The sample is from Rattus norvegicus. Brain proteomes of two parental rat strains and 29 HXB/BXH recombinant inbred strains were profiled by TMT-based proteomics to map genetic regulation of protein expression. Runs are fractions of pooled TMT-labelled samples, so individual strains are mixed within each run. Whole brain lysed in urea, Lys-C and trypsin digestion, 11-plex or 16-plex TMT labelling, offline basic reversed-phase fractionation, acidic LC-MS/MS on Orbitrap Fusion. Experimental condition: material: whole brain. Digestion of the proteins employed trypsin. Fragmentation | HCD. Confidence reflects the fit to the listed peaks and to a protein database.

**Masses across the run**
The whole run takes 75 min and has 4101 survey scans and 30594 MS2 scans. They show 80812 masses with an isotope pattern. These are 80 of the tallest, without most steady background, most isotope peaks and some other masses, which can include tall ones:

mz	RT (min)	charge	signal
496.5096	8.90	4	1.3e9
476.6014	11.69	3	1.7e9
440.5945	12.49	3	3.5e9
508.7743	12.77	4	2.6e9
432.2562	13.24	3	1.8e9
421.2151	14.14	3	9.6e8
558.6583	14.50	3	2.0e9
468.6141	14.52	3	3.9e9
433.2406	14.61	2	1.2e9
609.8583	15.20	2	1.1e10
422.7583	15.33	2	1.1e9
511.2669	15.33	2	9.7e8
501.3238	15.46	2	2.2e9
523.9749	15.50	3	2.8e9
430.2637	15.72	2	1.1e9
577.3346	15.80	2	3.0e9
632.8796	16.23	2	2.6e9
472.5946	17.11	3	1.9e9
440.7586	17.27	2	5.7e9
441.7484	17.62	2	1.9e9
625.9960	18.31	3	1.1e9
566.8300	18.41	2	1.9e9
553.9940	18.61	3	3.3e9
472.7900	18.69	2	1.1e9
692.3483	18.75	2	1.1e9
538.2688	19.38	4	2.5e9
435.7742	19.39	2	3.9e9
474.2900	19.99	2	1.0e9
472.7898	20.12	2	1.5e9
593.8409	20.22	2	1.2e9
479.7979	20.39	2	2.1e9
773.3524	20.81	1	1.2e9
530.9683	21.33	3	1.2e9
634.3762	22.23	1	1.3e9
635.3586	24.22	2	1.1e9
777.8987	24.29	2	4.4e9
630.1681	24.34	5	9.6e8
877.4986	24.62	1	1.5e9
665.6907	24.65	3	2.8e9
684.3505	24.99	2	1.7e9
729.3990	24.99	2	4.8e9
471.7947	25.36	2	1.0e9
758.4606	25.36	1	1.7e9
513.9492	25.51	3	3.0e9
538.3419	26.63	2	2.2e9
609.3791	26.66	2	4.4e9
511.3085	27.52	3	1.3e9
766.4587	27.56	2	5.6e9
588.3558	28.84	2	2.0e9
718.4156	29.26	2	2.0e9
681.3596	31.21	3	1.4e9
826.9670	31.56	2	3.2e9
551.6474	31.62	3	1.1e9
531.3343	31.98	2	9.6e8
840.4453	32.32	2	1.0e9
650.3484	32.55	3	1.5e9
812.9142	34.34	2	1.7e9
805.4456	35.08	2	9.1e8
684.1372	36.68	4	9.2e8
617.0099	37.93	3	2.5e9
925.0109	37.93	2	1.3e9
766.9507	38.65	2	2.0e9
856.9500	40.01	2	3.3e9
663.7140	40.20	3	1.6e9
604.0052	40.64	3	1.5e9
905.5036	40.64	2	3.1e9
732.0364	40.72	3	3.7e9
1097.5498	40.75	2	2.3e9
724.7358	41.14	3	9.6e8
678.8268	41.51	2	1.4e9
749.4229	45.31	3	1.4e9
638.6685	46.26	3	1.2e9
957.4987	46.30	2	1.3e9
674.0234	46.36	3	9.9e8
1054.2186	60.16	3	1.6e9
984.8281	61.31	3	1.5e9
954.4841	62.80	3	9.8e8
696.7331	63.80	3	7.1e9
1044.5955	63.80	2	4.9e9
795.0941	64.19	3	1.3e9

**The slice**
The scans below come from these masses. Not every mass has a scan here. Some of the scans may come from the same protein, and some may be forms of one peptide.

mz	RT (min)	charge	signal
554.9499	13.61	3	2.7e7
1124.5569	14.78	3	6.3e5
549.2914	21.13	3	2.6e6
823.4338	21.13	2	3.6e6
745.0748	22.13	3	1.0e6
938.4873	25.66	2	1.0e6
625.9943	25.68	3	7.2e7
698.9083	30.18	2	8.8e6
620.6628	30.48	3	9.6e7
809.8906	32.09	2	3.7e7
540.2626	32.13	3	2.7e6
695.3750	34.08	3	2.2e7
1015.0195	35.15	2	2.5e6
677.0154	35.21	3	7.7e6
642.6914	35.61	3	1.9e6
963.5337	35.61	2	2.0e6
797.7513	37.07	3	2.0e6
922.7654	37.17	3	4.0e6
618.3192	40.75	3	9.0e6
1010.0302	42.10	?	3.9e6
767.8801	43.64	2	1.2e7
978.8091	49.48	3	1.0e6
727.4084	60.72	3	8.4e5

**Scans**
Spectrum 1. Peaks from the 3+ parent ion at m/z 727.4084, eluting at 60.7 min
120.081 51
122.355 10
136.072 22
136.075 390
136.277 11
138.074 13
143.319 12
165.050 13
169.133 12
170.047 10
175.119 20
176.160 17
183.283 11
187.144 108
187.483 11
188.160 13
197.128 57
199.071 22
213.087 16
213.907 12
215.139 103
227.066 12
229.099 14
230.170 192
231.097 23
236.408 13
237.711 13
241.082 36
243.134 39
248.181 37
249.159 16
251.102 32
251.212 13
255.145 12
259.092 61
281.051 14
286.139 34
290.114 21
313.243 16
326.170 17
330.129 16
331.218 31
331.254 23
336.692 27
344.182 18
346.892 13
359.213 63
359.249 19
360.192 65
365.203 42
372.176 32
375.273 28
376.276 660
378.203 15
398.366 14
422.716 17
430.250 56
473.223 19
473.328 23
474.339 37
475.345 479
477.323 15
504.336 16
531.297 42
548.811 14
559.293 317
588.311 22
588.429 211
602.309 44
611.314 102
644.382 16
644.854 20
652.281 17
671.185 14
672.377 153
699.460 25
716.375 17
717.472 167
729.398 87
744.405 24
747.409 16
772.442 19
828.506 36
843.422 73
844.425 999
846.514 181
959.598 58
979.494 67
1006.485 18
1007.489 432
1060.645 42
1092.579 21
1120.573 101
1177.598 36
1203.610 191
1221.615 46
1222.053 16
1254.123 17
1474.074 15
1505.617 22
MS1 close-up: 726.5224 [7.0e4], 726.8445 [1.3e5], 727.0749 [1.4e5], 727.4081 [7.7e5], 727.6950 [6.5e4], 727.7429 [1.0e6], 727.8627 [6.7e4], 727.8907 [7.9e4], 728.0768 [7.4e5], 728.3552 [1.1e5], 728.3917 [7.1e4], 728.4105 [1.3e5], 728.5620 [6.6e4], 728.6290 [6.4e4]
Peak labels: 136.075 Imm-Y | 187.144 internal-LT-CO | 197.128 internal-LT-H2O | 215.139 internal-LT | 230.170 whole tag | 231.097 internal-EE-CO | 241.082 internal-EE-H2O | 243.134 internal-EI | 259.092 internal-EE | 286.139 internal-IGD | 326.170 internal-TIE-H2O | 331.218 a1 | 344.182 internal-TIE | 359.213 b1 | 359.249 y1-NH3 | 360.192 internal-YLT-H2O | 372.176 internal-IEE | 376.276 y1 | 378.203 internal-YLT | 430.250 b2 | 473.223 internal-TIEE | 475.345 y2 | 531.297 a3 | 559.293 b3 | 588.429 y3 | 644.382 a4 | 672.377 b4 | 699.460 y4-H2O | 717.472 y4 | 729.398 b5 | 828.506 y5-H2O | 844.425 b6 | 846.514 y5 | 959.598 y6 | 979.494 a7 | 1007.489 b7 | 1060.645 y7 | 1092.579 a8 | 1120.573 b8 | 1203.610 b9-H2O | 1221.615 b9
Likeliest peptide: (+229.16)-EAEIGDYLTIEELVK(+229.16) - secure, 99%

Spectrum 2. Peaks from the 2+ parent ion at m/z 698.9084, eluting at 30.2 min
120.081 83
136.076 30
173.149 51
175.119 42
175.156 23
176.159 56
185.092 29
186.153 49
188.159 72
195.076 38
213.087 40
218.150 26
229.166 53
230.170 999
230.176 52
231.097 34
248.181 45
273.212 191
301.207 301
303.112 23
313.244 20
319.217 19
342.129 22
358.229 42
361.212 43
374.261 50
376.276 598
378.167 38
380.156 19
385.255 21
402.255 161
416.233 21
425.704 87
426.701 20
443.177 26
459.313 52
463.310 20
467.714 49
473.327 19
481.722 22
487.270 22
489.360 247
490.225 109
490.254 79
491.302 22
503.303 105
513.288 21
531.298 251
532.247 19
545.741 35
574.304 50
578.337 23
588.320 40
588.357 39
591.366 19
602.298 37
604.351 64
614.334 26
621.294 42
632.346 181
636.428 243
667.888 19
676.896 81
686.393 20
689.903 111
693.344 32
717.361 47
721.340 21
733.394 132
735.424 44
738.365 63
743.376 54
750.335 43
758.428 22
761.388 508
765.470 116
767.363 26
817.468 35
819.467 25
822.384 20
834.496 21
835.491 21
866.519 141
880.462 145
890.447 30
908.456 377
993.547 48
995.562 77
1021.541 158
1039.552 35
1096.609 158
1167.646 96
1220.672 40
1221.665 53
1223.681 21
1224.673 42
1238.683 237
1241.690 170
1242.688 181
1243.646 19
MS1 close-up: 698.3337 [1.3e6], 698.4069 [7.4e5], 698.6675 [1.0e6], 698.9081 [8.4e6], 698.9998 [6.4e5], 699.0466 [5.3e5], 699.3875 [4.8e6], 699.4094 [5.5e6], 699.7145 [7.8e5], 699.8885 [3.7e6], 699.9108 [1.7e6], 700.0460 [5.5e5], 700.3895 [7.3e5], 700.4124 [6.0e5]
Peak labels: 120.081 Imm-F | 213.087 internal-TE-H2O | 230.170 whole tag | 231.097 internal-TE | 273.212 a1 | 301.207 b1 | 374.261 a2 | 376.276 y1 | 378.167 internal-TEF | 402.255 b2 | 489.360 y2 | 503.303 a3 | 513.288 b3-H2O | 531.298 b3 | 604.351 a4 | 614.334 b4-H2O | 632.346 b4 | 636.428 y3 | 689.903 p-H2O++ | 733.394 a5 | 743.376 b5-H2O | 761.388 b5 | 765.470 y4 | 866.519 y5 | 880.462 a6 | 890.447 b6-H2O | 908.456 b6 | 993.547 a7 | 995.562 y6 | 1021.541 b7 | 1096.609 y7
Likeliest peptide: (+229.16)-ATETEFIK(+229.16) - secure, 99%

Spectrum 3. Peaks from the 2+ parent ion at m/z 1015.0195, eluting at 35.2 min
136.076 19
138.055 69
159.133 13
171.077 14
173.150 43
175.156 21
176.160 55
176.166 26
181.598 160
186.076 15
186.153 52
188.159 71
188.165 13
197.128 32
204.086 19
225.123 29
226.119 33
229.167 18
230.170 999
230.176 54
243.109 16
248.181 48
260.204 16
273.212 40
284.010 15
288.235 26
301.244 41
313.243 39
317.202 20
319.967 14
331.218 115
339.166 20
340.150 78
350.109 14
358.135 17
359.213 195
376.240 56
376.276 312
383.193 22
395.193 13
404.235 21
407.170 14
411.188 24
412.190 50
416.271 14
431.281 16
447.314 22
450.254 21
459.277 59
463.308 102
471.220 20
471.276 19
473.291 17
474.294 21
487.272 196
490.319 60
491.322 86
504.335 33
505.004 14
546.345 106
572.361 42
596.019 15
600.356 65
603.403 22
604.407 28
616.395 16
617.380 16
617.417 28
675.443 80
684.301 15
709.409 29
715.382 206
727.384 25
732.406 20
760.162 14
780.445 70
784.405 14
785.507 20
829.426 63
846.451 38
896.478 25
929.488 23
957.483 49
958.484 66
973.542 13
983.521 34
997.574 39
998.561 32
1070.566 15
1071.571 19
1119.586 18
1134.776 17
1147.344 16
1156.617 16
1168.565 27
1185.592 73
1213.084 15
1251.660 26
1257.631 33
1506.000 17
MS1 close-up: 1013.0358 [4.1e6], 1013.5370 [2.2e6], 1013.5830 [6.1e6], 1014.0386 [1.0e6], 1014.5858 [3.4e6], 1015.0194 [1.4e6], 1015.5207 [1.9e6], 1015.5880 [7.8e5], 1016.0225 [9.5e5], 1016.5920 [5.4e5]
Peak labels: 136.076 Imm-Y | 230.170 whole tag | 331.218 a1 | 358.135 internal-DNQ | 359.213 b1 | 376.276 y1 | 459.277 a2 | 463.308 y2 | 471.220 internal-QLDN | 487.272 b2 | 546.345 y3-CH4SO | 572.361 a3 | 600.356 b3 | 709.409 y4-CH4SO | 715.382 b4 | 780.445 y5-CH4SO | 829.426 b5 | 929.488 a6 | 957.483 b6 | 1070.566 b7 | 1071.571 b7 iso1 | 1168.565 b8-NH3 | 1185.592 b8
Likeliest peptide: (+229.16)-EQLDNQLDAYM(+15.99)SK(+229.16) - secure, 99%

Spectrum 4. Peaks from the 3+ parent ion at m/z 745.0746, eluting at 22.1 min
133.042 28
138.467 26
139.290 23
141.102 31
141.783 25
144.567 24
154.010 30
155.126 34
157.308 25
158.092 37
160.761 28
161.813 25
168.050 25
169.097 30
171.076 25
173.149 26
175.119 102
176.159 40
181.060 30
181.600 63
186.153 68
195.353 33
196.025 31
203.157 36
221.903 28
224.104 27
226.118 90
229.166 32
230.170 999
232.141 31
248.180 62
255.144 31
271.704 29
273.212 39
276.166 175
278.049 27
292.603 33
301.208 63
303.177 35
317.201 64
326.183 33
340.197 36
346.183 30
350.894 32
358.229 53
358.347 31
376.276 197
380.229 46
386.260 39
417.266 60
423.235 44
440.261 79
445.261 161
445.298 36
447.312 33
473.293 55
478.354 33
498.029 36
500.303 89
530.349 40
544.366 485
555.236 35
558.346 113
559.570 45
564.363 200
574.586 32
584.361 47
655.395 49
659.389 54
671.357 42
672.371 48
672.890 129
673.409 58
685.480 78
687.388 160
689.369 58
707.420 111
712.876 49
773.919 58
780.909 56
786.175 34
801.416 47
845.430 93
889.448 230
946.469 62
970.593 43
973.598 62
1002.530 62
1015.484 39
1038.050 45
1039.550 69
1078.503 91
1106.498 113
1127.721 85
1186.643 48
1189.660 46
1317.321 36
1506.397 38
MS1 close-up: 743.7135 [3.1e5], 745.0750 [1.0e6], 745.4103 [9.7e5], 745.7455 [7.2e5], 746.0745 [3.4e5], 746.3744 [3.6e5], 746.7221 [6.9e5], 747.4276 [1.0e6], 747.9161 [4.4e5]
Peak labels: 133.042 Imm-C(cam) | 230.170 whole tag | 273.212 a1 | 301.208 b1 | 358.229 b2 | 376.276 y1 | 417.266 a3 | 445.261 b3 | 447.312 y2 | 530.349 a4 | 544.366 y3 | 558.346 b4 | 564.363 y6++ | 584.361 internal-PK(+229.16)E | 655.395 y4-H2O | 659.389 a5 | 672.371 internal-GC(+57.02)PK(+229.16) | 672.890 y8++ | 673.409 y4 | 687.388 b5 | 773.919 y10++ | 780.909 b11++ | 845.430 b12++ | 889.448 b7 | 946.469 b8 | 1078.503 a9 | 1106.498 b9 | 1127.721 y6
Likeliest peptide: (+229.16)-AGSLESDGC(+57.02)PK(+229.16)EPAK(+229.16) - secure, 99%

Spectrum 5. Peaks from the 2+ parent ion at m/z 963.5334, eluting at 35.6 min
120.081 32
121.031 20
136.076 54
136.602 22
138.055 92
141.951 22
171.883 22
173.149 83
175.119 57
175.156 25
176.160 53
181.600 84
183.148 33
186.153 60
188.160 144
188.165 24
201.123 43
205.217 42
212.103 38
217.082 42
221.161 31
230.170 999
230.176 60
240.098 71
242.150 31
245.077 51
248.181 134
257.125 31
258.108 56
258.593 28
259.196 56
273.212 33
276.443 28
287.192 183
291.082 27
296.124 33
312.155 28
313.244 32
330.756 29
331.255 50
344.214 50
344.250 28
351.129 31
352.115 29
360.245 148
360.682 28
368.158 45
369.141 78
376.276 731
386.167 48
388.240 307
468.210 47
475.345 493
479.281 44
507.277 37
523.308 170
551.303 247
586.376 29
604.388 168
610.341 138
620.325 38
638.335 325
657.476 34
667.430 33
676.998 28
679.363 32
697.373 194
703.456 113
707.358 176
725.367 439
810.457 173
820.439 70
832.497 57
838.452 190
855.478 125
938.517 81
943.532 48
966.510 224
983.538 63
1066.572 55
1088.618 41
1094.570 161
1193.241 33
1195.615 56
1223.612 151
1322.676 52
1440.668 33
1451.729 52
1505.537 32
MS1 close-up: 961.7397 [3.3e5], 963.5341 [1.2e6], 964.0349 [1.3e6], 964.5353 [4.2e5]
Peak labels: 136.076 Imm-Y | 201.123 internal-SL | 230.170 whole tag | 240.098 internal-QE-H2O | 242.150 internal-LQ | 257.125 internal-QQ | 258.108 internal-QE | 259.196 a1 | 287.192 b1 | 360.245 a2 | 368.158 internal-QQE-H2O | 376.276 y1 | 386.167 internal-QQE | 388.240 b2 | 475.345 y2 | 523.308 a3 | 551.303 b3 | 586.376 y3-H2O | 604.388 y3 | 610.341 a4 | 620.325 b4-H2O | 638.335 b4 | 697.373 a5 | 703.456 y4 | 707.358 b5-H2O | 725.367 b5 | 810.457 a6 | 820.439 y12++ | 832.497 y5 | 838.452 b6 | 938.517 a7 | 943.532 y6-NH3 | 966.510 b7 | 1066.572 a8 | 1088.618 y7 | 1094.570 b8 | 1195.615 a9 | 1223.612 b9 | 1322.676 b10 | 1451.729 b11
Likeliest peptide: (+229.16)-GTYSSLQQEVEVK(+229.16) - secure, 99%

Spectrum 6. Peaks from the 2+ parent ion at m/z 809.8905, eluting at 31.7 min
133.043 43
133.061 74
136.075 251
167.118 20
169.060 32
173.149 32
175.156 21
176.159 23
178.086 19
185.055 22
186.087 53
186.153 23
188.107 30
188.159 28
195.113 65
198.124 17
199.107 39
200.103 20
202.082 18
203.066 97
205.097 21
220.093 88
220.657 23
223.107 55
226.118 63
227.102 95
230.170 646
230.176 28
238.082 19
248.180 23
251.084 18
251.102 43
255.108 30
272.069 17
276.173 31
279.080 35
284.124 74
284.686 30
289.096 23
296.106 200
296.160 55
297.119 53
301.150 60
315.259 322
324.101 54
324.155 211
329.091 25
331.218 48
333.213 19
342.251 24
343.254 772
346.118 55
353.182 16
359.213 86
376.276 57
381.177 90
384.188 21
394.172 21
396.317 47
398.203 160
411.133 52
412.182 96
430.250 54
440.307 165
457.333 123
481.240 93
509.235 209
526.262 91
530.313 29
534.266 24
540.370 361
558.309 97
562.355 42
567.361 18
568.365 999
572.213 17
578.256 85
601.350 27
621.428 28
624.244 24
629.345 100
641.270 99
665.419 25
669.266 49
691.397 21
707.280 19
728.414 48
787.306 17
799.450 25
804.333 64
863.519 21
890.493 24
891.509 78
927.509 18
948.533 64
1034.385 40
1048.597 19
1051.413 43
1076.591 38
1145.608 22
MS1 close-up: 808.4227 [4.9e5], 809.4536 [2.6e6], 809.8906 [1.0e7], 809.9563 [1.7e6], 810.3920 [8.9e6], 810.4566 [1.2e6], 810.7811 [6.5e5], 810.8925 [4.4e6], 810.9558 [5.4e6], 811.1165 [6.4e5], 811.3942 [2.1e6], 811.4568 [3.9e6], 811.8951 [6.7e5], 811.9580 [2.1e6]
Peak labels: 133.043 Imm-C(cam) | 133.061 y1 | 136.075 Imm-Y | 167.118 internal-PP-CO | 186.087 internal-GQ | 195.113 internal-PP | 198.124 internal-PQ-CO | 199.107 internal-PE-CO | 202.082 y2-H2O | 203.066 y2-NH3 | 220.093 y2 | 223.107 internal-YS-CO | 226.118 internal-PQ | 227.102 internal-PE | 230.170 whole tag | 251.102 internal-YS | 284.124 internal-PEG | 289.096 internal-QC(+57.02) | 296.106 internal-C(+57.02)Y-CO | 315.259 a1 | 324.101 internal-C(+57.02)Y | 324.155 internal-PPE | 343.254 b1 | 346.118 internal-GQC(+57.02) | 381.177 internal-PPEG | 411.133 internal-C(+57.02)YS | 412.182 internal-PEGQ | 440.307 b2 | 509.235 internal-PPEGQ | 540.370 a3 | 568.365 b3 | 572.213 internal-PEGQC(+57.02) | 665.419 b4 | 669.266 internal-PPEGQC(+57.02) | 863.519 a6 | 891.509 b6 | 948.533 b7 | 1034.385 y9-NH3 | 1048.597 a8 | 1051.413 y9 | 1076.591 b8
Likeliest peptide: (+229.16)-LPQPPEGQC(+57.02)YSN - secure, 99%

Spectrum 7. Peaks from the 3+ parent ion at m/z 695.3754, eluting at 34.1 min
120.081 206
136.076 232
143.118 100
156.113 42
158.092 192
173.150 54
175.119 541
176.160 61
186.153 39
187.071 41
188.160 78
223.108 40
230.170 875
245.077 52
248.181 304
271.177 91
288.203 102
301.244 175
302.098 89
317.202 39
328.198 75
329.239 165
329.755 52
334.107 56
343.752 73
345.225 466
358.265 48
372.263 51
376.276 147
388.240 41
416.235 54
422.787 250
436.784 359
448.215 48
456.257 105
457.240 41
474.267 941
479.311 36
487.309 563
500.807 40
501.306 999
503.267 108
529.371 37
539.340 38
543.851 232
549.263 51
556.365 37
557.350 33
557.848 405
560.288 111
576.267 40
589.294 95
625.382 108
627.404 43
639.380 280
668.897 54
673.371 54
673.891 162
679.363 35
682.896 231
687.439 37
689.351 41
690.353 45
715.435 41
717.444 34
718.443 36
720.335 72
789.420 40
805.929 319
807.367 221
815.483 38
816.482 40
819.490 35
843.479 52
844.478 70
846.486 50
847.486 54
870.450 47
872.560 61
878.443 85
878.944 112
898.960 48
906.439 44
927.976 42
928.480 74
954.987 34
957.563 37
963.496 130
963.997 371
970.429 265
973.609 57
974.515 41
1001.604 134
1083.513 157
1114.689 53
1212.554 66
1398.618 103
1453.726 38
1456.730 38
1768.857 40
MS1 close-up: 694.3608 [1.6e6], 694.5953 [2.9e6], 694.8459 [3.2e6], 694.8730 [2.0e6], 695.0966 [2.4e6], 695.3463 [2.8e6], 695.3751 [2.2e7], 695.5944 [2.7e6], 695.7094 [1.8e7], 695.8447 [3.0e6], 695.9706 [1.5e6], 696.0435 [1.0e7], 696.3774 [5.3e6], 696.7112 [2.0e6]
Peak labels: 136.076 Imm-Y | 158.092 y1-NH3 | 175.119 y1 | 187.071 internal-GE | 230.170 whole tag | 245.077 internal-DE | 271.177 y2-NH3 | 288.203 y2 | 301.244 a1 | 302.098 internal-DEG | 328.198 y3-NH3 | 329.239 b1 | 334.107 internal-SMD | 343.752 b2++ | 345.225 y3 | 372.263 b3++ | 436.784 b4++ | 456.257 y4-H2O | 457.240 y4-NH3 | 474.267 y4 | 501.306 b5++ | 557.848 b6++ | 589.294 y5 | 639.380 b7++ | 673.371 internal-K(+229.16)GEE | 673.891 b8-H2O++ | 682.896 b8++ | 720.335 y6 | 805.929 b10++ | 807.367 y7 | 870.450 b11++ | 872.560 b4 | 878.443 y13++ | 878.944 y13++ iso1 | 898.960 b12++ | 970.429 y8 | 973.609 a5 | 1001.604 b5 | 1083.513 y9 | 1114.689 b6 | 1212.554 y10 | 1398.618 y12
Likeliest peptide: (+229.16)-VK(+229.16)GEEIYSMDEGIR - secure, 99%

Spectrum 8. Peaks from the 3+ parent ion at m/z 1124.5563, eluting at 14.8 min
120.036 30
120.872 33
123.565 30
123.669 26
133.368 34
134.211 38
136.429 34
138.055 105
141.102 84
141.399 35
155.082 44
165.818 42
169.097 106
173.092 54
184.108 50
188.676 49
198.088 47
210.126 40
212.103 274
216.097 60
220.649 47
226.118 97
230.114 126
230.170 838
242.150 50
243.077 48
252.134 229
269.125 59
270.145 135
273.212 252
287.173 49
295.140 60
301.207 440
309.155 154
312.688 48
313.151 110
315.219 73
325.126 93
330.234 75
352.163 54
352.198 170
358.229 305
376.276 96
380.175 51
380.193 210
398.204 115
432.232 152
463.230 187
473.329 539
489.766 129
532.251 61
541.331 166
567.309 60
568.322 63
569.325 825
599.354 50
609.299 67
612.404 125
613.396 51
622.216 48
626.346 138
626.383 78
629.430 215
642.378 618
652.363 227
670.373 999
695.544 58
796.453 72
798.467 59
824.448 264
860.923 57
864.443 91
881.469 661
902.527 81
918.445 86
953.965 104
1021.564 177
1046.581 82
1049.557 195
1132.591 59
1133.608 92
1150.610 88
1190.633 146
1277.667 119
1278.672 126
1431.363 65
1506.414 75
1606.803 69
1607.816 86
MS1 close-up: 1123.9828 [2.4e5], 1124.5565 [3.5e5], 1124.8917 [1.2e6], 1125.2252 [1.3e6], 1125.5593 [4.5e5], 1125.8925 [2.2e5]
Peak labels: 141.102 internal-PA-CO | 155.082 internal-GP | 169.097 internal-PA | 173.092 internal-AT | 184.108 internal-PN-CO | 198.088 internal-NT-H2O | 212.103 internal-PN | 216.097 internal-NT | 226.118 internal-GPA | 230.114 internal-TQ | 230.170 whole tag | 252.134 internal-PAT-H2O | 269.125 internal-GPN | 270.145 internal-PAT | 273.212 a1 | 295.140 internal-PNT-H2O | 301.207 b1 | 309.155 internal-PGGP | 313.151 internal-PNT | 315.219 y3++ | 330.234 a2 | 358.229 b2 | 376.276 y1 | 380.193 internal-PGGPA | 398.204 internal-PATQ | 473.329 y2 | 541.331 a4 | 567.309 y9++ | 569.325 b4 | 612.404 y3-NH3 | 629.430 y3 | 642.378 a5 | 652.363 b5-H2O | 670.373 b5 | 796.453 a7 | 798.467 y5-NH3 | 824.448 b7 | 860.923 y18++ | 864.443 b8-NH3 | 881.469 b8 | 902.527 y6 | 1021.564 a10 | 1046.581 y8 | 1049.557 b10 | 1132.591 b11-H2O | 1133.608 y9 | 1150.610 b11 | 1190.633 y10 | 1277.667 y11 | 1278.672 b12 | 1606.803 y16 | 1607.816 y16 iso1
Likeliest peptide: (+229.16)-AGPNTPGGPATQSTAGGGGGGGGTSGSGSSGERPK(+229.16) - secure, 99%

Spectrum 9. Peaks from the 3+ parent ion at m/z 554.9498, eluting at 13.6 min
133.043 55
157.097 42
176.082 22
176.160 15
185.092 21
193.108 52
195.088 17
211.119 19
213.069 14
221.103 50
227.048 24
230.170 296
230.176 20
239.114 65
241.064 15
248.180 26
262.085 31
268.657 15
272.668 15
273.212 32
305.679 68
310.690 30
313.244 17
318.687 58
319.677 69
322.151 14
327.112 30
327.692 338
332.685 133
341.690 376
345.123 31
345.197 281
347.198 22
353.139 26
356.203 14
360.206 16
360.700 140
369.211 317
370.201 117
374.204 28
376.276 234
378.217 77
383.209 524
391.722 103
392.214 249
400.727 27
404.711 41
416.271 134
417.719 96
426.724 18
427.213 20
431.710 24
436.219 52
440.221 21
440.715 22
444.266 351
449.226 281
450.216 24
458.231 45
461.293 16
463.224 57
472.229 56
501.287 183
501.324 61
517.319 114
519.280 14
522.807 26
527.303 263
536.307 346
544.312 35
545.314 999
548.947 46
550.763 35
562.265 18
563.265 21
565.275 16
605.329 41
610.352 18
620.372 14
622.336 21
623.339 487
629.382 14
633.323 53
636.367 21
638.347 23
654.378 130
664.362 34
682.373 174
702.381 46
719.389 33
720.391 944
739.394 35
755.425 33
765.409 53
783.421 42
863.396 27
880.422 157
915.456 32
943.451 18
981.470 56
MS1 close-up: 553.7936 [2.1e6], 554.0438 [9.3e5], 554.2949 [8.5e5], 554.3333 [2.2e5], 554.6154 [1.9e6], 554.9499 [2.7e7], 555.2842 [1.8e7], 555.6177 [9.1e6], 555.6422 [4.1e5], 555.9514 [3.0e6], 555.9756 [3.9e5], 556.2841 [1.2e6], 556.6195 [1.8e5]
Peak labels: 133.043 Imm-C(cam) | 157.097 internal-PS-CO | 185.092 internal-PS | 211.119 internal-TH-CO | 221.103 internal-TH-H2O | 230.170 whole tag | 239.114 internal-TH | 262.085 internal-TC(+57.02) | 268.657 y2++ | 327.112 internal-C(+57.02)PS-H2O | 332.685 b4-H2O++ | 341.690 b4++ | 345.123 internal-C(+57.02)PS | 345.197 b1 | 360.700 y4++ | 376.276 y1 | 383.209 b5-H2O++ | 392.214 b5++ | 416.271 a2 | 431.710 y5-H2O++ | 440.221 y9+++ | 440.715 y5++ | 444.266 b2 | 463.224 b6-H2O++ | 472.229 b6++ | 517.319 a3 | 519.280 y2-NH3 | 527.303 b3-H2O | 536.307 y2 | 545.314 b3 | 548.947 p-H2O+++ | 550.763 y7-H2O++ | 605.329 y3-H2O | 623.339 y3 | 654.378 a4 | 664.362 b4-H2O | 682.373 b4 | 702.381 y4-H2O | 720.391 y4 | 755.425 a5 | 765.409 b5-H2O | 783.421 b5 | 863.396 y5-NH3 | 880.422 y5 | 915.456 a6 | 943.451 b6 | 981.470 y6
Likeliest peptide: (+229.16)-DVTHTC(+57.02)PSC(+57.02)K(+229.16) - secure, 99%

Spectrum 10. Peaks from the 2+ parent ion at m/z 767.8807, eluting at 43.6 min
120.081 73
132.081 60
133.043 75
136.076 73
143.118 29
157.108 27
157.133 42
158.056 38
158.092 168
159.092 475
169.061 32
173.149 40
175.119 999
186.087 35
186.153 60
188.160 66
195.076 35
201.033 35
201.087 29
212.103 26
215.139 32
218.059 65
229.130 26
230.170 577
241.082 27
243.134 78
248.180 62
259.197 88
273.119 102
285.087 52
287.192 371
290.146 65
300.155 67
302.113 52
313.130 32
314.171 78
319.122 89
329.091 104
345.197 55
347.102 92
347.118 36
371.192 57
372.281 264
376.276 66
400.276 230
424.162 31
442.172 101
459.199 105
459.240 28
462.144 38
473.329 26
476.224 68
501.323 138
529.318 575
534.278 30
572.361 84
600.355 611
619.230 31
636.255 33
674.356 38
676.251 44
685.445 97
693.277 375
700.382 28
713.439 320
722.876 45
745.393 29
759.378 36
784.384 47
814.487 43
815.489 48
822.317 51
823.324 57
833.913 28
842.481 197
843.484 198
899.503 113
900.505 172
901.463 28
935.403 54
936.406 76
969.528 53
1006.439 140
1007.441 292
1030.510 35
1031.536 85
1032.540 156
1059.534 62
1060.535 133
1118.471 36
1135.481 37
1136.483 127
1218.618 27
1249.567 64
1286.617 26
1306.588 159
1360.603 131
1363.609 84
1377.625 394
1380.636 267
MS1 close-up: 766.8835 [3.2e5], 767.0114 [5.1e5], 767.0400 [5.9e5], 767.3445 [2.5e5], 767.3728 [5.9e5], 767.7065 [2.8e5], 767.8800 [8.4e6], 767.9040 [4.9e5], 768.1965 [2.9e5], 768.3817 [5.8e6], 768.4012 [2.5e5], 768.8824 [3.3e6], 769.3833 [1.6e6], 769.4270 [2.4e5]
Peak labels: 133.043 Imm-C(cam) | 157.108 y1-H2O | 158.092 y1-NH3 | 159.092 Imm-W | 175.119 y1 | 201.087 internal-EA | 215.139 internal-LE-CO | 218.059 internal-GC(+57.02) | 230.170 whole tag | 243.134 internal-LE | 259.197 a1 | 273.119 y2-NH3 | 287.192 b1 | 290.146 y2 | 300.155 internal-LEG | 302.113 internal-WD | 314.171 internal-LEA | 319.122 internal-C(+57.02)W-CO | 329.091 internal-EGC(+57.02)-H2O | 347.102 internal-EGC(+57.02) | 347.118 internal-C(+57.02)W | 371.192 internal-ALEG | 372.281 a2 | 400.276 b2 | 459.199 y3-NH3 | 462.144 internal-C(+57.02)WD | 476.224 y3 | 501.323 a3 | 529.318 b3 | 572.361 a4 | 600.355 b4 | 619.230 y4-NH3 | 636.255 y4 | 676.251 y5-NH3 | 685.445 a5 | 693.277 y5 | 713.439 b5 | 814.487 a6 | 822.317 y6 | 842.481 b6 | 843.484 b6 iso1 | 899.503 b7 | 935.403 y7 | 1006.439 y8 | 1031.536 a8 | 1059.534 b8 | 1135.481 y9
Likeliest peptide: (+229.16)-GLEALEGC(+57.02)WDR - secure, 99%

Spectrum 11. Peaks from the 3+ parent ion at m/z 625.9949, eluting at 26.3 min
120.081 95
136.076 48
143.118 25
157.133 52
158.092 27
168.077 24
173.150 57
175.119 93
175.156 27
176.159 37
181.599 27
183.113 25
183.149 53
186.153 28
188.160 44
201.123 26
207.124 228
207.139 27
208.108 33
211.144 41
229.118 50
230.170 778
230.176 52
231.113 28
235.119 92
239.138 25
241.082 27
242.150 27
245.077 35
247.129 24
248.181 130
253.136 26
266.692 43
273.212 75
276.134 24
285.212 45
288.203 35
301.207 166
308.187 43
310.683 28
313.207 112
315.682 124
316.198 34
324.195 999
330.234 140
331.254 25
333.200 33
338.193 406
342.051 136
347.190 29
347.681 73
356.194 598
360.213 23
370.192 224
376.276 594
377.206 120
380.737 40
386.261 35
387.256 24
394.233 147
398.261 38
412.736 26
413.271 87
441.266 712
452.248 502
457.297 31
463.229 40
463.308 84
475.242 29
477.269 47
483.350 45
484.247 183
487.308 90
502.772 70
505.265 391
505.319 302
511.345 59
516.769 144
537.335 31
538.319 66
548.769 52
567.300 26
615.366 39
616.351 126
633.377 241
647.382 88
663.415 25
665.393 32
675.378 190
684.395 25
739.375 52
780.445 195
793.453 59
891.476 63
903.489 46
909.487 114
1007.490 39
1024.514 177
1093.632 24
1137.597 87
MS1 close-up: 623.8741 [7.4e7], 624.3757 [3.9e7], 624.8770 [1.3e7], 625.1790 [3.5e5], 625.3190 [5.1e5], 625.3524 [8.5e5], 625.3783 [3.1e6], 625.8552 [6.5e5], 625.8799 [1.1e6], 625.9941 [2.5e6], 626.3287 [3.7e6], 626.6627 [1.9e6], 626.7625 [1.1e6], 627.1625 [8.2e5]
Peak labels: 120.081 Imm-F | 230.170 whole tag | 308.187 y3-H2O++ | 370.192 b4++ | 376.276 y1 | 377.206 b1 | 441.266 b2-CH4SO | 463.229 internal-PHLD | 475.242 b6-H2O++ | 477.269 a2 | 484.247 b6++ | 487.308 y2-H2O | 505.265 b2 | 505.319 y2 | 538.319 b3-CH4SO | 548.769 b7++ | 615.366 y3-H2O | 616.351 y3-NH3 | 633.377 y3 | 675.378 b4-CH4SO | 739.375 b4 | 780.445 y4 | 891.476 y5-H2O | 903.489 b6-CH4SO | 909.487 y5 | 1007.490 y6-NH3 | 1024.514 y6 | 1137.597 y7
Likeliest peptide: (+229.16)-M(+15.99)QPHLDEFQEK(+229.16) - secure, 99%

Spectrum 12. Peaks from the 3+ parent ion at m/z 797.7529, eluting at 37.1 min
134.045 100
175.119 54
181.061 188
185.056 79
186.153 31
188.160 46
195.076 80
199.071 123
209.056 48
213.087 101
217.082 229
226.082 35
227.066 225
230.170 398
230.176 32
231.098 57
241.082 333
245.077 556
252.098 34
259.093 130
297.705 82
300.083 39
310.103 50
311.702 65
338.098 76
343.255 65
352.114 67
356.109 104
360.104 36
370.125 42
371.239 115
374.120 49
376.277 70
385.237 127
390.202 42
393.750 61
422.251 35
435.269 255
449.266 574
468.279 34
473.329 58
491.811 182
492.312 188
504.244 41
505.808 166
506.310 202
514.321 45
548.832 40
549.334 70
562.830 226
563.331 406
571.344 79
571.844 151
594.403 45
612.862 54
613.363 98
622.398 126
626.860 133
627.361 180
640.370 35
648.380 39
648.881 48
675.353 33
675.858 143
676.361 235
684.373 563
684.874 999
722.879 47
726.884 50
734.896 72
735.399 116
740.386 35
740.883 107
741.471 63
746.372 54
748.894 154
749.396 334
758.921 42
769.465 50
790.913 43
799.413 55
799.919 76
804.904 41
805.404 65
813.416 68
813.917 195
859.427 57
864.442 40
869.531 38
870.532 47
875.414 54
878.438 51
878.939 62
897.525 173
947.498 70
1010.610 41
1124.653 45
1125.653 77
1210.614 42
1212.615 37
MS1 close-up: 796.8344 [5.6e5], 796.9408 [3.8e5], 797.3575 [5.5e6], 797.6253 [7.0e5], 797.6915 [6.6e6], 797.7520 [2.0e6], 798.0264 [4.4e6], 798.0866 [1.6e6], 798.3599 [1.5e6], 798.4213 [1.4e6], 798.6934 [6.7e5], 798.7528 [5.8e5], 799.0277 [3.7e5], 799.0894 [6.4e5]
Peak labels: 175.119 y1 | 230.170 whole tag | 390.202 b1 | 504.244 b3 | 722.879 b9++ | 746.372 b5 | 758.921 y11++ | 859.427 b12++ | 875.414 b6 | 947.498 y8
Likeliest peptide: (+229.16)-C(+57.02)GGLEEPK(+229.16)DEGSLLLC(+57.02)R - probable, 90%

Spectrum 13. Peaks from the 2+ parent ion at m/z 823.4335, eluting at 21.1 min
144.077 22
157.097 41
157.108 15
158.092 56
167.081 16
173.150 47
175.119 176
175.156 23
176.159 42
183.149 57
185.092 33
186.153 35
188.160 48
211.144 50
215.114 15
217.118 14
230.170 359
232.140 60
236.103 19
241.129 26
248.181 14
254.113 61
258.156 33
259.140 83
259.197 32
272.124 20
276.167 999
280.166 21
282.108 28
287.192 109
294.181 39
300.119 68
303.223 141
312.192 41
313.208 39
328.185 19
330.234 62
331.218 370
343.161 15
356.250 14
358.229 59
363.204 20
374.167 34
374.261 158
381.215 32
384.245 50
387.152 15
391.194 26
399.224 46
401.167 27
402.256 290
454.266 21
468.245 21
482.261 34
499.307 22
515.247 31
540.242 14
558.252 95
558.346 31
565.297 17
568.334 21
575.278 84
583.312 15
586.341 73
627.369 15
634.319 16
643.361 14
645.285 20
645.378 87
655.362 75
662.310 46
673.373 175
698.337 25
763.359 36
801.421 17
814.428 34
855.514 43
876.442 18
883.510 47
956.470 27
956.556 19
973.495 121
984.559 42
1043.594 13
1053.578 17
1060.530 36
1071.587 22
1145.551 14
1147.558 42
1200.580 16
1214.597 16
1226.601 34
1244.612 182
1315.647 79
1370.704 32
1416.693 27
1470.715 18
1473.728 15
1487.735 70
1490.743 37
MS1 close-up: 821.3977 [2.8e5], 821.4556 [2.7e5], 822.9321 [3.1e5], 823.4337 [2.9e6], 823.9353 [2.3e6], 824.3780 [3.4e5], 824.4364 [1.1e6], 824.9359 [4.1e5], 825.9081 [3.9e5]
Peak labels: 157.097 internal-PS-CO | 157.108 y1-H2O | 158.092 y1-NH3 | 167.081 internal-PS-H2O | 175.119 y1 | 183.149 internal-PL-CO | 185.092 internal-PS | 211.144 internal-PL | 230.170 whole tag | 254.113 internal-PSS-H2O | 258.156 y2-H2O | 259.140 y2-NH3 | 272.124 internal-PSS | 276.167 y2 | 282.108 internal-PSD-H2O | 294.181 internal-PLT-H2O | 300.119 internal-PSD | 303.223 a1 | 312.192 internal-PLT | 331.218 b1 | 343.161 internal-APSS | 374.167 y3-NH3 | 374.261 a2 | 384.245 b2-H2O | 387.152 internal-SPSD | 391.194 y3 | 399.224 internal-SPLT | 401.167 internal-PSDT | 402.256 b2 | 482.261 internal-PSSPL | 499.307 b3 | 558.252 y5-NH3 | 558.346 a4 | 568.334 b4-H2O | 575.278 y5 | 583.312 internal-PSSPLT | 586.341 b4 | 645.285 y6-NH3 | 645.378 a5 | 655.362 b5-H2O | 662.310 y6 | 673.373 b5 | 763.359 y7 | 814.428 p-H2O++ | 855.514 a7 | 876.442 y8 | 883.510 b7 | 956.470 y9-NH3 | 956.556 a8 | 973.495 y9 | 984.559 b8 | 1043.594 a9 | 1053.578 b9-H2O | 1060.530 y10 | 1071.587 b9 | 1147.558 y11 | 1226.601 y12-H2O | 1244.612 y12 | 1315.647 y13 | 1370.704 b12
Likeliest peptide: (+229.16)-TAPSSPLTSPSDTR - secure, 99%

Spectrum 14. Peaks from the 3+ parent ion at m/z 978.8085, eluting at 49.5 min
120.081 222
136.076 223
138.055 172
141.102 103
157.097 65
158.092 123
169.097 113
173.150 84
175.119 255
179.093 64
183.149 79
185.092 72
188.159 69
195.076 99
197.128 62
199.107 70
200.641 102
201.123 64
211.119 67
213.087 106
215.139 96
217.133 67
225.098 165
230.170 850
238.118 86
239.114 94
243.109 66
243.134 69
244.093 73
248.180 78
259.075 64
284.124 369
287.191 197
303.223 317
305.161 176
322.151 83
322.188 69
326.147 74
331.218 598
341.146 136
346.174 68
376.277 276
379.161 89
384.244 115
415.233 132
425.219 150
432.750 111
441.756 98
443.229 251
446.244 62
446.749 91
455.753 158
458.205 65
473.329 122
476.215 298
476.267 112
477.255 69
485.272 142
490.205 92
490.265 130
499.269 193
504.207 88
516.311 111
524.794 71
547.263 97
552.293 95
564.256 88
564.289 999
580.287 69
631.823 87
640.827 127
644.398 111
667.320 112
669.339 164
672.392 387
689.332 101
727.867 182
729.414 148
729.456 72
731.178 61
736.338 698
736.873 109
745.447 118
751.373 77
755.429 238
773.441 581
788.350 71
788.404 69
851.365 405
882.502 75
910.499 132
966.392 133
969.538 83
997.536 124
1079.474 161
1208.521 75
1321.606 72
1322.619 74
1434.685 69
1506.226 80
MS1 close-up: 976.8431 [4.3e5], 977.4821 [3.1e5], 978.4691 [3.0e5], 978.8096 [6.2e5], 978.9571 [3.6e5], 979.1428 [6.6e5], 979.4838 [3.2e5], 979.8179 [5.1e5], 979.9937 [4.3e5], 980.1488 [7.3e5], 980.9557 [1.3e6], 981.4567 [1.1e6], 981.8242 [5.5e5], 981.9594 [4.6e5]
Peak labels: 120.081 Imm-F | 136.076 Imm-Y | 141.102 internal-PA-CO | 157.097 internal-SP-CO | 158.092 y1-NH3 | 169.097 internal-PA | 175.119 y1 | 185.092 internal-SP | 211.119 internal-TH-CO | 215.139 internal-LE-CO | 225.098 internal-HS | 230.170 whole tag | 239.114 internal-TH | 243.109 internal-GGQ | 243.134 internal-LE | 244.093 internal-ADG | 284.124 internal-PAD | 303.223 a1 | 305.161 y2-NH3 | 322.151 internal-HSP | 322.188 y2 | 326.147 internal-THS | 331.218 b1 | 341.146 internal-PADG | 346.174 internal-PFT | 443.229 internal-PPFT | 446.749 b6-H2O++ | 455.753 b6++ | 490.265 b7-H2O++ | 499.269 b7++ | 504.207 internal-PADGY | 547.263 y5-NH3 | 564.289 y5 | 580.287 internal-PPFTH | 631.823 b10-H2O++ | 640.827 b10++ | 644.398 a4 | 667.320 internal-PPFTHS | 669.339 b11++ | 672.392 b4 | 736.338 y7 | 745.447 a5 | 755.429 b5-H2O | 773.441 b5 | 851.365 y8 | 882.502 a6 | 910.499 b6 | 966.392 y9 | 969.538 a7 | 997.536 b7 | 1079.474 y10 | 1208.521 y11 | 1321.606 y12 | 1322.619 y12 iso1 | 1434.685 y13
Likeliest peptide: (+229.16)-TPPFTHSPADGYILELDDGDGGQFR - secure, 99%

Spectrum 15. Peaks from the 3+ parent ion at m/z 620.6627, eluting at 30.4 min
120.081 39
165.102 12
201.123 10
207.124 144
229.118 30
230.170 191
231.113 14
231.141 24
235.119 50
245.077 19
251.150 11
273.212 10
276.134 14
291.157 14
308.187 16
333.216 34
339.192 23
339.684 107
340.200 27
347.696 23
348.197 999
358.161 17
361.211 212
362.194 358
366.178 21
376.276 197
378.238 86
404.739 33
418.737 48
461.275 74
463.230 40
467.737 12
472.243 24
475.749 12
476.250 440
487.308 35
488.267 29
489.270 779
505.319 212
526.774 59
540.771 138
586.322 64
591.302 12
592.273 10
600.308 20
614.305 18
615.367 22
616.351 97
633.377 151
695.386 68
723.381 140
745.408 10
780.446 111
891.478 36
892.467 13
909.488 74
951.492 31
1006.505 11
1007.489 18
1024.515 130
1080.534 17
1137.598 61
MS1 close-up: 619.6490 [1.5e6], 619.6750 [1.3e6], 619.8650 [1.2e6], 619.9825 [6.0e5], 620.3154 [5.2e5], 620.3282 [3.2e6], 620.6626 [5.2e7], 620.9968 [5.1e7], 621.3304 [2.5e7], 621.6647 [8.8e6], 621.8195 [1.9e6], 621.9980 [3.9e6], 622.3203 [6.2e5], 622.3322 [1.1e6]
Compared with scan 11, the neutral mass is about 16.00 Da lighter. Shared peaks include scan 11's y1, y2, y3, y4, y5, y6 and y7. Moved by the same mass, divided by the ion's charge: scan 11's b1 to 361.211, b2 to 489.270, b4 to 723.381, b4++ to 362.194, b6++ to 476.250.
Peak labels: 120.081 Imm-F | 201.123 internal-LD-CO | 207.124 internal-PH-CO | 229.118 internal-LD | 230.170 whole tag | 235.119 internal-PH | 245.077 internal-DE | 251.150 internal-HL | 276.134 internal-FQ | 308.187 y3-H2O++ | 333.216 a1 | 358.161 internal-LDE | 361.211 b1 | 362.194 b4++ | 366.178 internal-HLD | 376.276 y1 | 418.737 b5++ | 461.275 a2 | 463.230 internal-PHLD | 467.737 b6-NH3++ | 472.243 b2-NH3 | 476.250 b6++ | 487.308 y2-H2O | 489.270 b2 | 505.319 y2 | 540.771 b7++ | 586.322 b3 | 592.273 internal-PHLDE | 614.305 b8++ | 615.367 y3-H2O | 616.351 y3-NH3 | 633.377 y3 | 695.386 a4 | 723.381 b4 | 780.446 y4 | 891.478 y5-H2O | 892.467 y5-NH3 | 909.488 y5 | 951.492 b6 | 1006.505 y6-H2O | 1007.489 y6-NH3 | 1024.515 y6 | 1080.534 b7 | 1137.598 y7
Likeliest peptide: (+229.16)-MQPHLDEFQEK(+229.16) - secure, 99%

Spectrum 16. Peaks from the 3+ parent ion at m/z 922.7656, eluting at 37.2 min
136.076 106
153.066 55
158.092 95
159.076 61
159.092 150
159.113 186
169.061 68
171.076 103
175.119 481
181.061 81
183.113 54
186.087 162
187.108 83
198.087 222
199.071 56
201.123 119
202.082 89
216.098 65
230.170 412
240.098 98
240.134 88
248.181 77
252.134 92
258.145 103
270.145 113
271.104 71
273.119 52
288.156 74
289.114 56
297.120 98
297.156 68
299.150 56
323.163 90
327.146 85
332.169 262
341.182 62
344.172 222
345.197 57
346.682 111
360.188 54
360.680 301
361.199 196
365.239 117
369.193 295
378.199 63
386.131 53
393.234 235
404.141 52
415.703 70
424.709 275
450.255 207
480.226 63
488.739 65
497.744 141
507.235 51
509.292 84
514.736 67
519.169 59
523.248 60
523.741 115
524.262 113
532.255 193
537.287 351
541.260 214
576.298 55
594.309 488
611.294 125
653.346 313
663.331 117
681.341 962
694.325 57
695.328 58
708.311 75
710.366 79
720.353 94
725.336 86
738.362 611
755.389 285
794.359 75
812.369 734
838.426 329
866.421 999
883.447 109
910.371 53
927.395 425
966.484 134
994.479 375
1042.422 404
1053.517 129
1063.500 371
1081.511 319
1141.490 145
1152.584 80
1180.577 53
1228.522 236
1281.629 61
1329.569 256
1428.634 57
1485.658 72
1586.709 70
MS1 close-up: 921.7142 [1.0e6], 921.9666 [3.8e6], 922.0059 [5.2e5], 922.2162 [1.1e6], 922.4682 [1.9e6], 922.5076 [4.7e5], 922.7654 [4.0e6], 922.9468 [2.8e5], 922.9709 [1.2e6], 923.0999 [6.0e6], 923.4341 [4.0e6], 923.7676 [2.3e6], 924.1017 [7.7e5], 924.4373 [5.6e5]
Peak labels: 136.076 Imm-Y | 158.092 y1-NH3 | 159.076 internal-TG | 159.092 Imm-W | 159.113 internal-SV-CO | 175.119 y1 | 183.113 internal-VT-H2O | 186.087 internal-GQ | 187.108 internal-SV | 198.087 internal-QS-H2O | 201.123 internal-VT | 202.082 internal-SN | 216.098 internal-QS | 230.170 whole tag | 240.134 internal-VTG-H2O | 258.145 internal-VTG | 270.145 internal-SVT-H2O | 271.104 internal-SNS-H2O | 273.119 internal-SGQ | 288.156 internal-SVT | 289.114 internal-SNS | 344.172 y2-NH3 | 361.199 y2 | 365.239 a1 | 393.234 b1 | 404.141 internal-DSNS | 450.255 b2 | 507.235 y3-NH3 | 509.292 a3 | 524.262 y3 | 537.287 b3 | 576.298 b4-H2O | 594.309 b4 | 611.294 y4 | 653.346 a5 | 663.331 b5-H2O | 681.341 b5 | 708.311 y5-NH3 | 710.366 a6 | 720.353 b6-H2O | 725.336 y5 | 738.362 b6 | 794.359 y6-H2O | 812.369 y6 | 838.426 a7 | 866.421 b7 | 910.371 y7-NH3 | 927.395 y7 | 966.484 a8 | 994.479 b8 | 1042.422 y8 | 1053.517 a9 | 1063.500 b9-H2O | 1081.511 b9 | 1141.490 y9 | 1152.584 a10 | 1180.577 b10 | 1228.522 y10 | 1281.629 b11 | 1329.569 y11 | 1428.634 y12 | 1485.658 y13 | 1586.709 y14
Likeliest peptide: (+229.16)-YGSGSGQQSVTGVTSVDDSNSYWR - secure, 99%

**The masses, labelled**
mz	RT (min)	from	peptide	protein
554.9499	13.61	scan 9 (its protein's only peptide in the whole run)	(+229.16)-DVTHTC(+57.02)PSC(+57.02)K(+229.16)	Cdip1 (rests on one peptide)
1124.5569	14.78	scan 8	(+229.16)-AGPNTPGGPATQSTAGGGGGGGGTSGSGSSGERPK(+229.16)	Kif3c
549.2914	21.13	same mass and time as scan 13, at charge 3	(+229.16)-TAPSSPLTSPSDTR	Tex2
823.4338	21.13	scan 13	(+229.16)-TAPSSPLTSPSDTR	Tex2
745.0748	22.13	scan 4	(+229.16)-AGSLESDGC(+57.02)PK(+229.16)EPAK(+229.16)	Mecp2
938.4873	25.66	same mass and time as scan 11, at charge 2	(+229.16)-M(+15.99)QPHLDEFQEK(+229.16)	Apoa1
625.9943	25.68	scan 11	(+229.16)-M(+15.99)QPHLDEFQEK(+229.16)	Apoa1
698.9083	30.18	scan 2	(+229.16)-ATETEFIK(+229.16)	Tex2
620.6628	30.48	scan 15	(+229.16)-MQPHLDEFQEK(+229.16)	Apoa1
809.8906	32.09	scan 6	(+229.16)-LPQPPEGQC(+57.02)YSN	a variant or close relative of Ube2v2
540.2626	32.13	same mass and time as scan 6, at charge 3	(+229.16)-LPQPPEGQC(+57.02)YSN	a variant or close relative of Ube2v2
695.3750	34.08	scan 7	(+229.16)-VK(+229.16)GEEIYSMDEGIR	Ipo9
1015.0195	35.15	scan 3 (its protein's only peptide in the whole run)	(+229.16)-EQLDNQLDAYM(+15.99)SK(+229.16)	Chtop (rests on one peptide)
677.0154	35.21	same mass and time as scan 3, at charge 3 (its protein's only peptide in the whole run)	(+229.16)-EQLDNQLDAYM(+15.99)SK(+229.16)	Chtop (rests on one peptide)
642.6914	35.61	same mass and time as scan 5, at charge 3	(+229.16)-GTYSSLQQEVEVK(+229.16)	Kif3c
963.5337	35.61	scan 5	(+229.16)-GTYSSLQQEVEVK(+229.16)	Kif3c
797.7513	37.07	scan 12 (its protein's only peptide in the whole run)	(+229.16)-C(+57.02)GGLEEPK(+229.16)DEGSLLLC(+57.02)R	Ptpdc1 (rests on one peptide)
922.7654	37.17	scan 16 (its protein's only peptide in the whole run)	(+229.16)-YGSGSGQQSVTGVTSVDDSNSYWR	Sdf2 (rests on one peptide)
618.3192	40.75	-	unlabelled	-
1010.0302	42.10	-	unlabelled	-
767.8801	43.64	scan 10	(+229.16)-GLEALEGC(+57.02)WDR	Tmem121b
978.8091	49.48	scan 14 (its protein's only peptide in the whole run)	(+229.16)-TPPFTHSPADGYILELDDGDGGQFR	Trim67 (rests on one peptide)
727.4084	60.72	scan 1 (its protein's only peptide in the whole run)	(+229.16)-EAEIGDYLTIEELVK(+229.16)	Fuca2 (rests on one peptide)

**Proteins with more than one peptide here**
- Scans 2 and 13: 2 peptides of Testis expressed 2 (Tex2, G3V9L1). These scans cover residues 262-275 and 1000-1007 of its 1122 residues.
- Scans 5 and 8: 2 peptides of Kinesin-like protein KIF3C (Kif3c, O55165). These scans cover residues 256-290 and 574-586 of its 796 residues.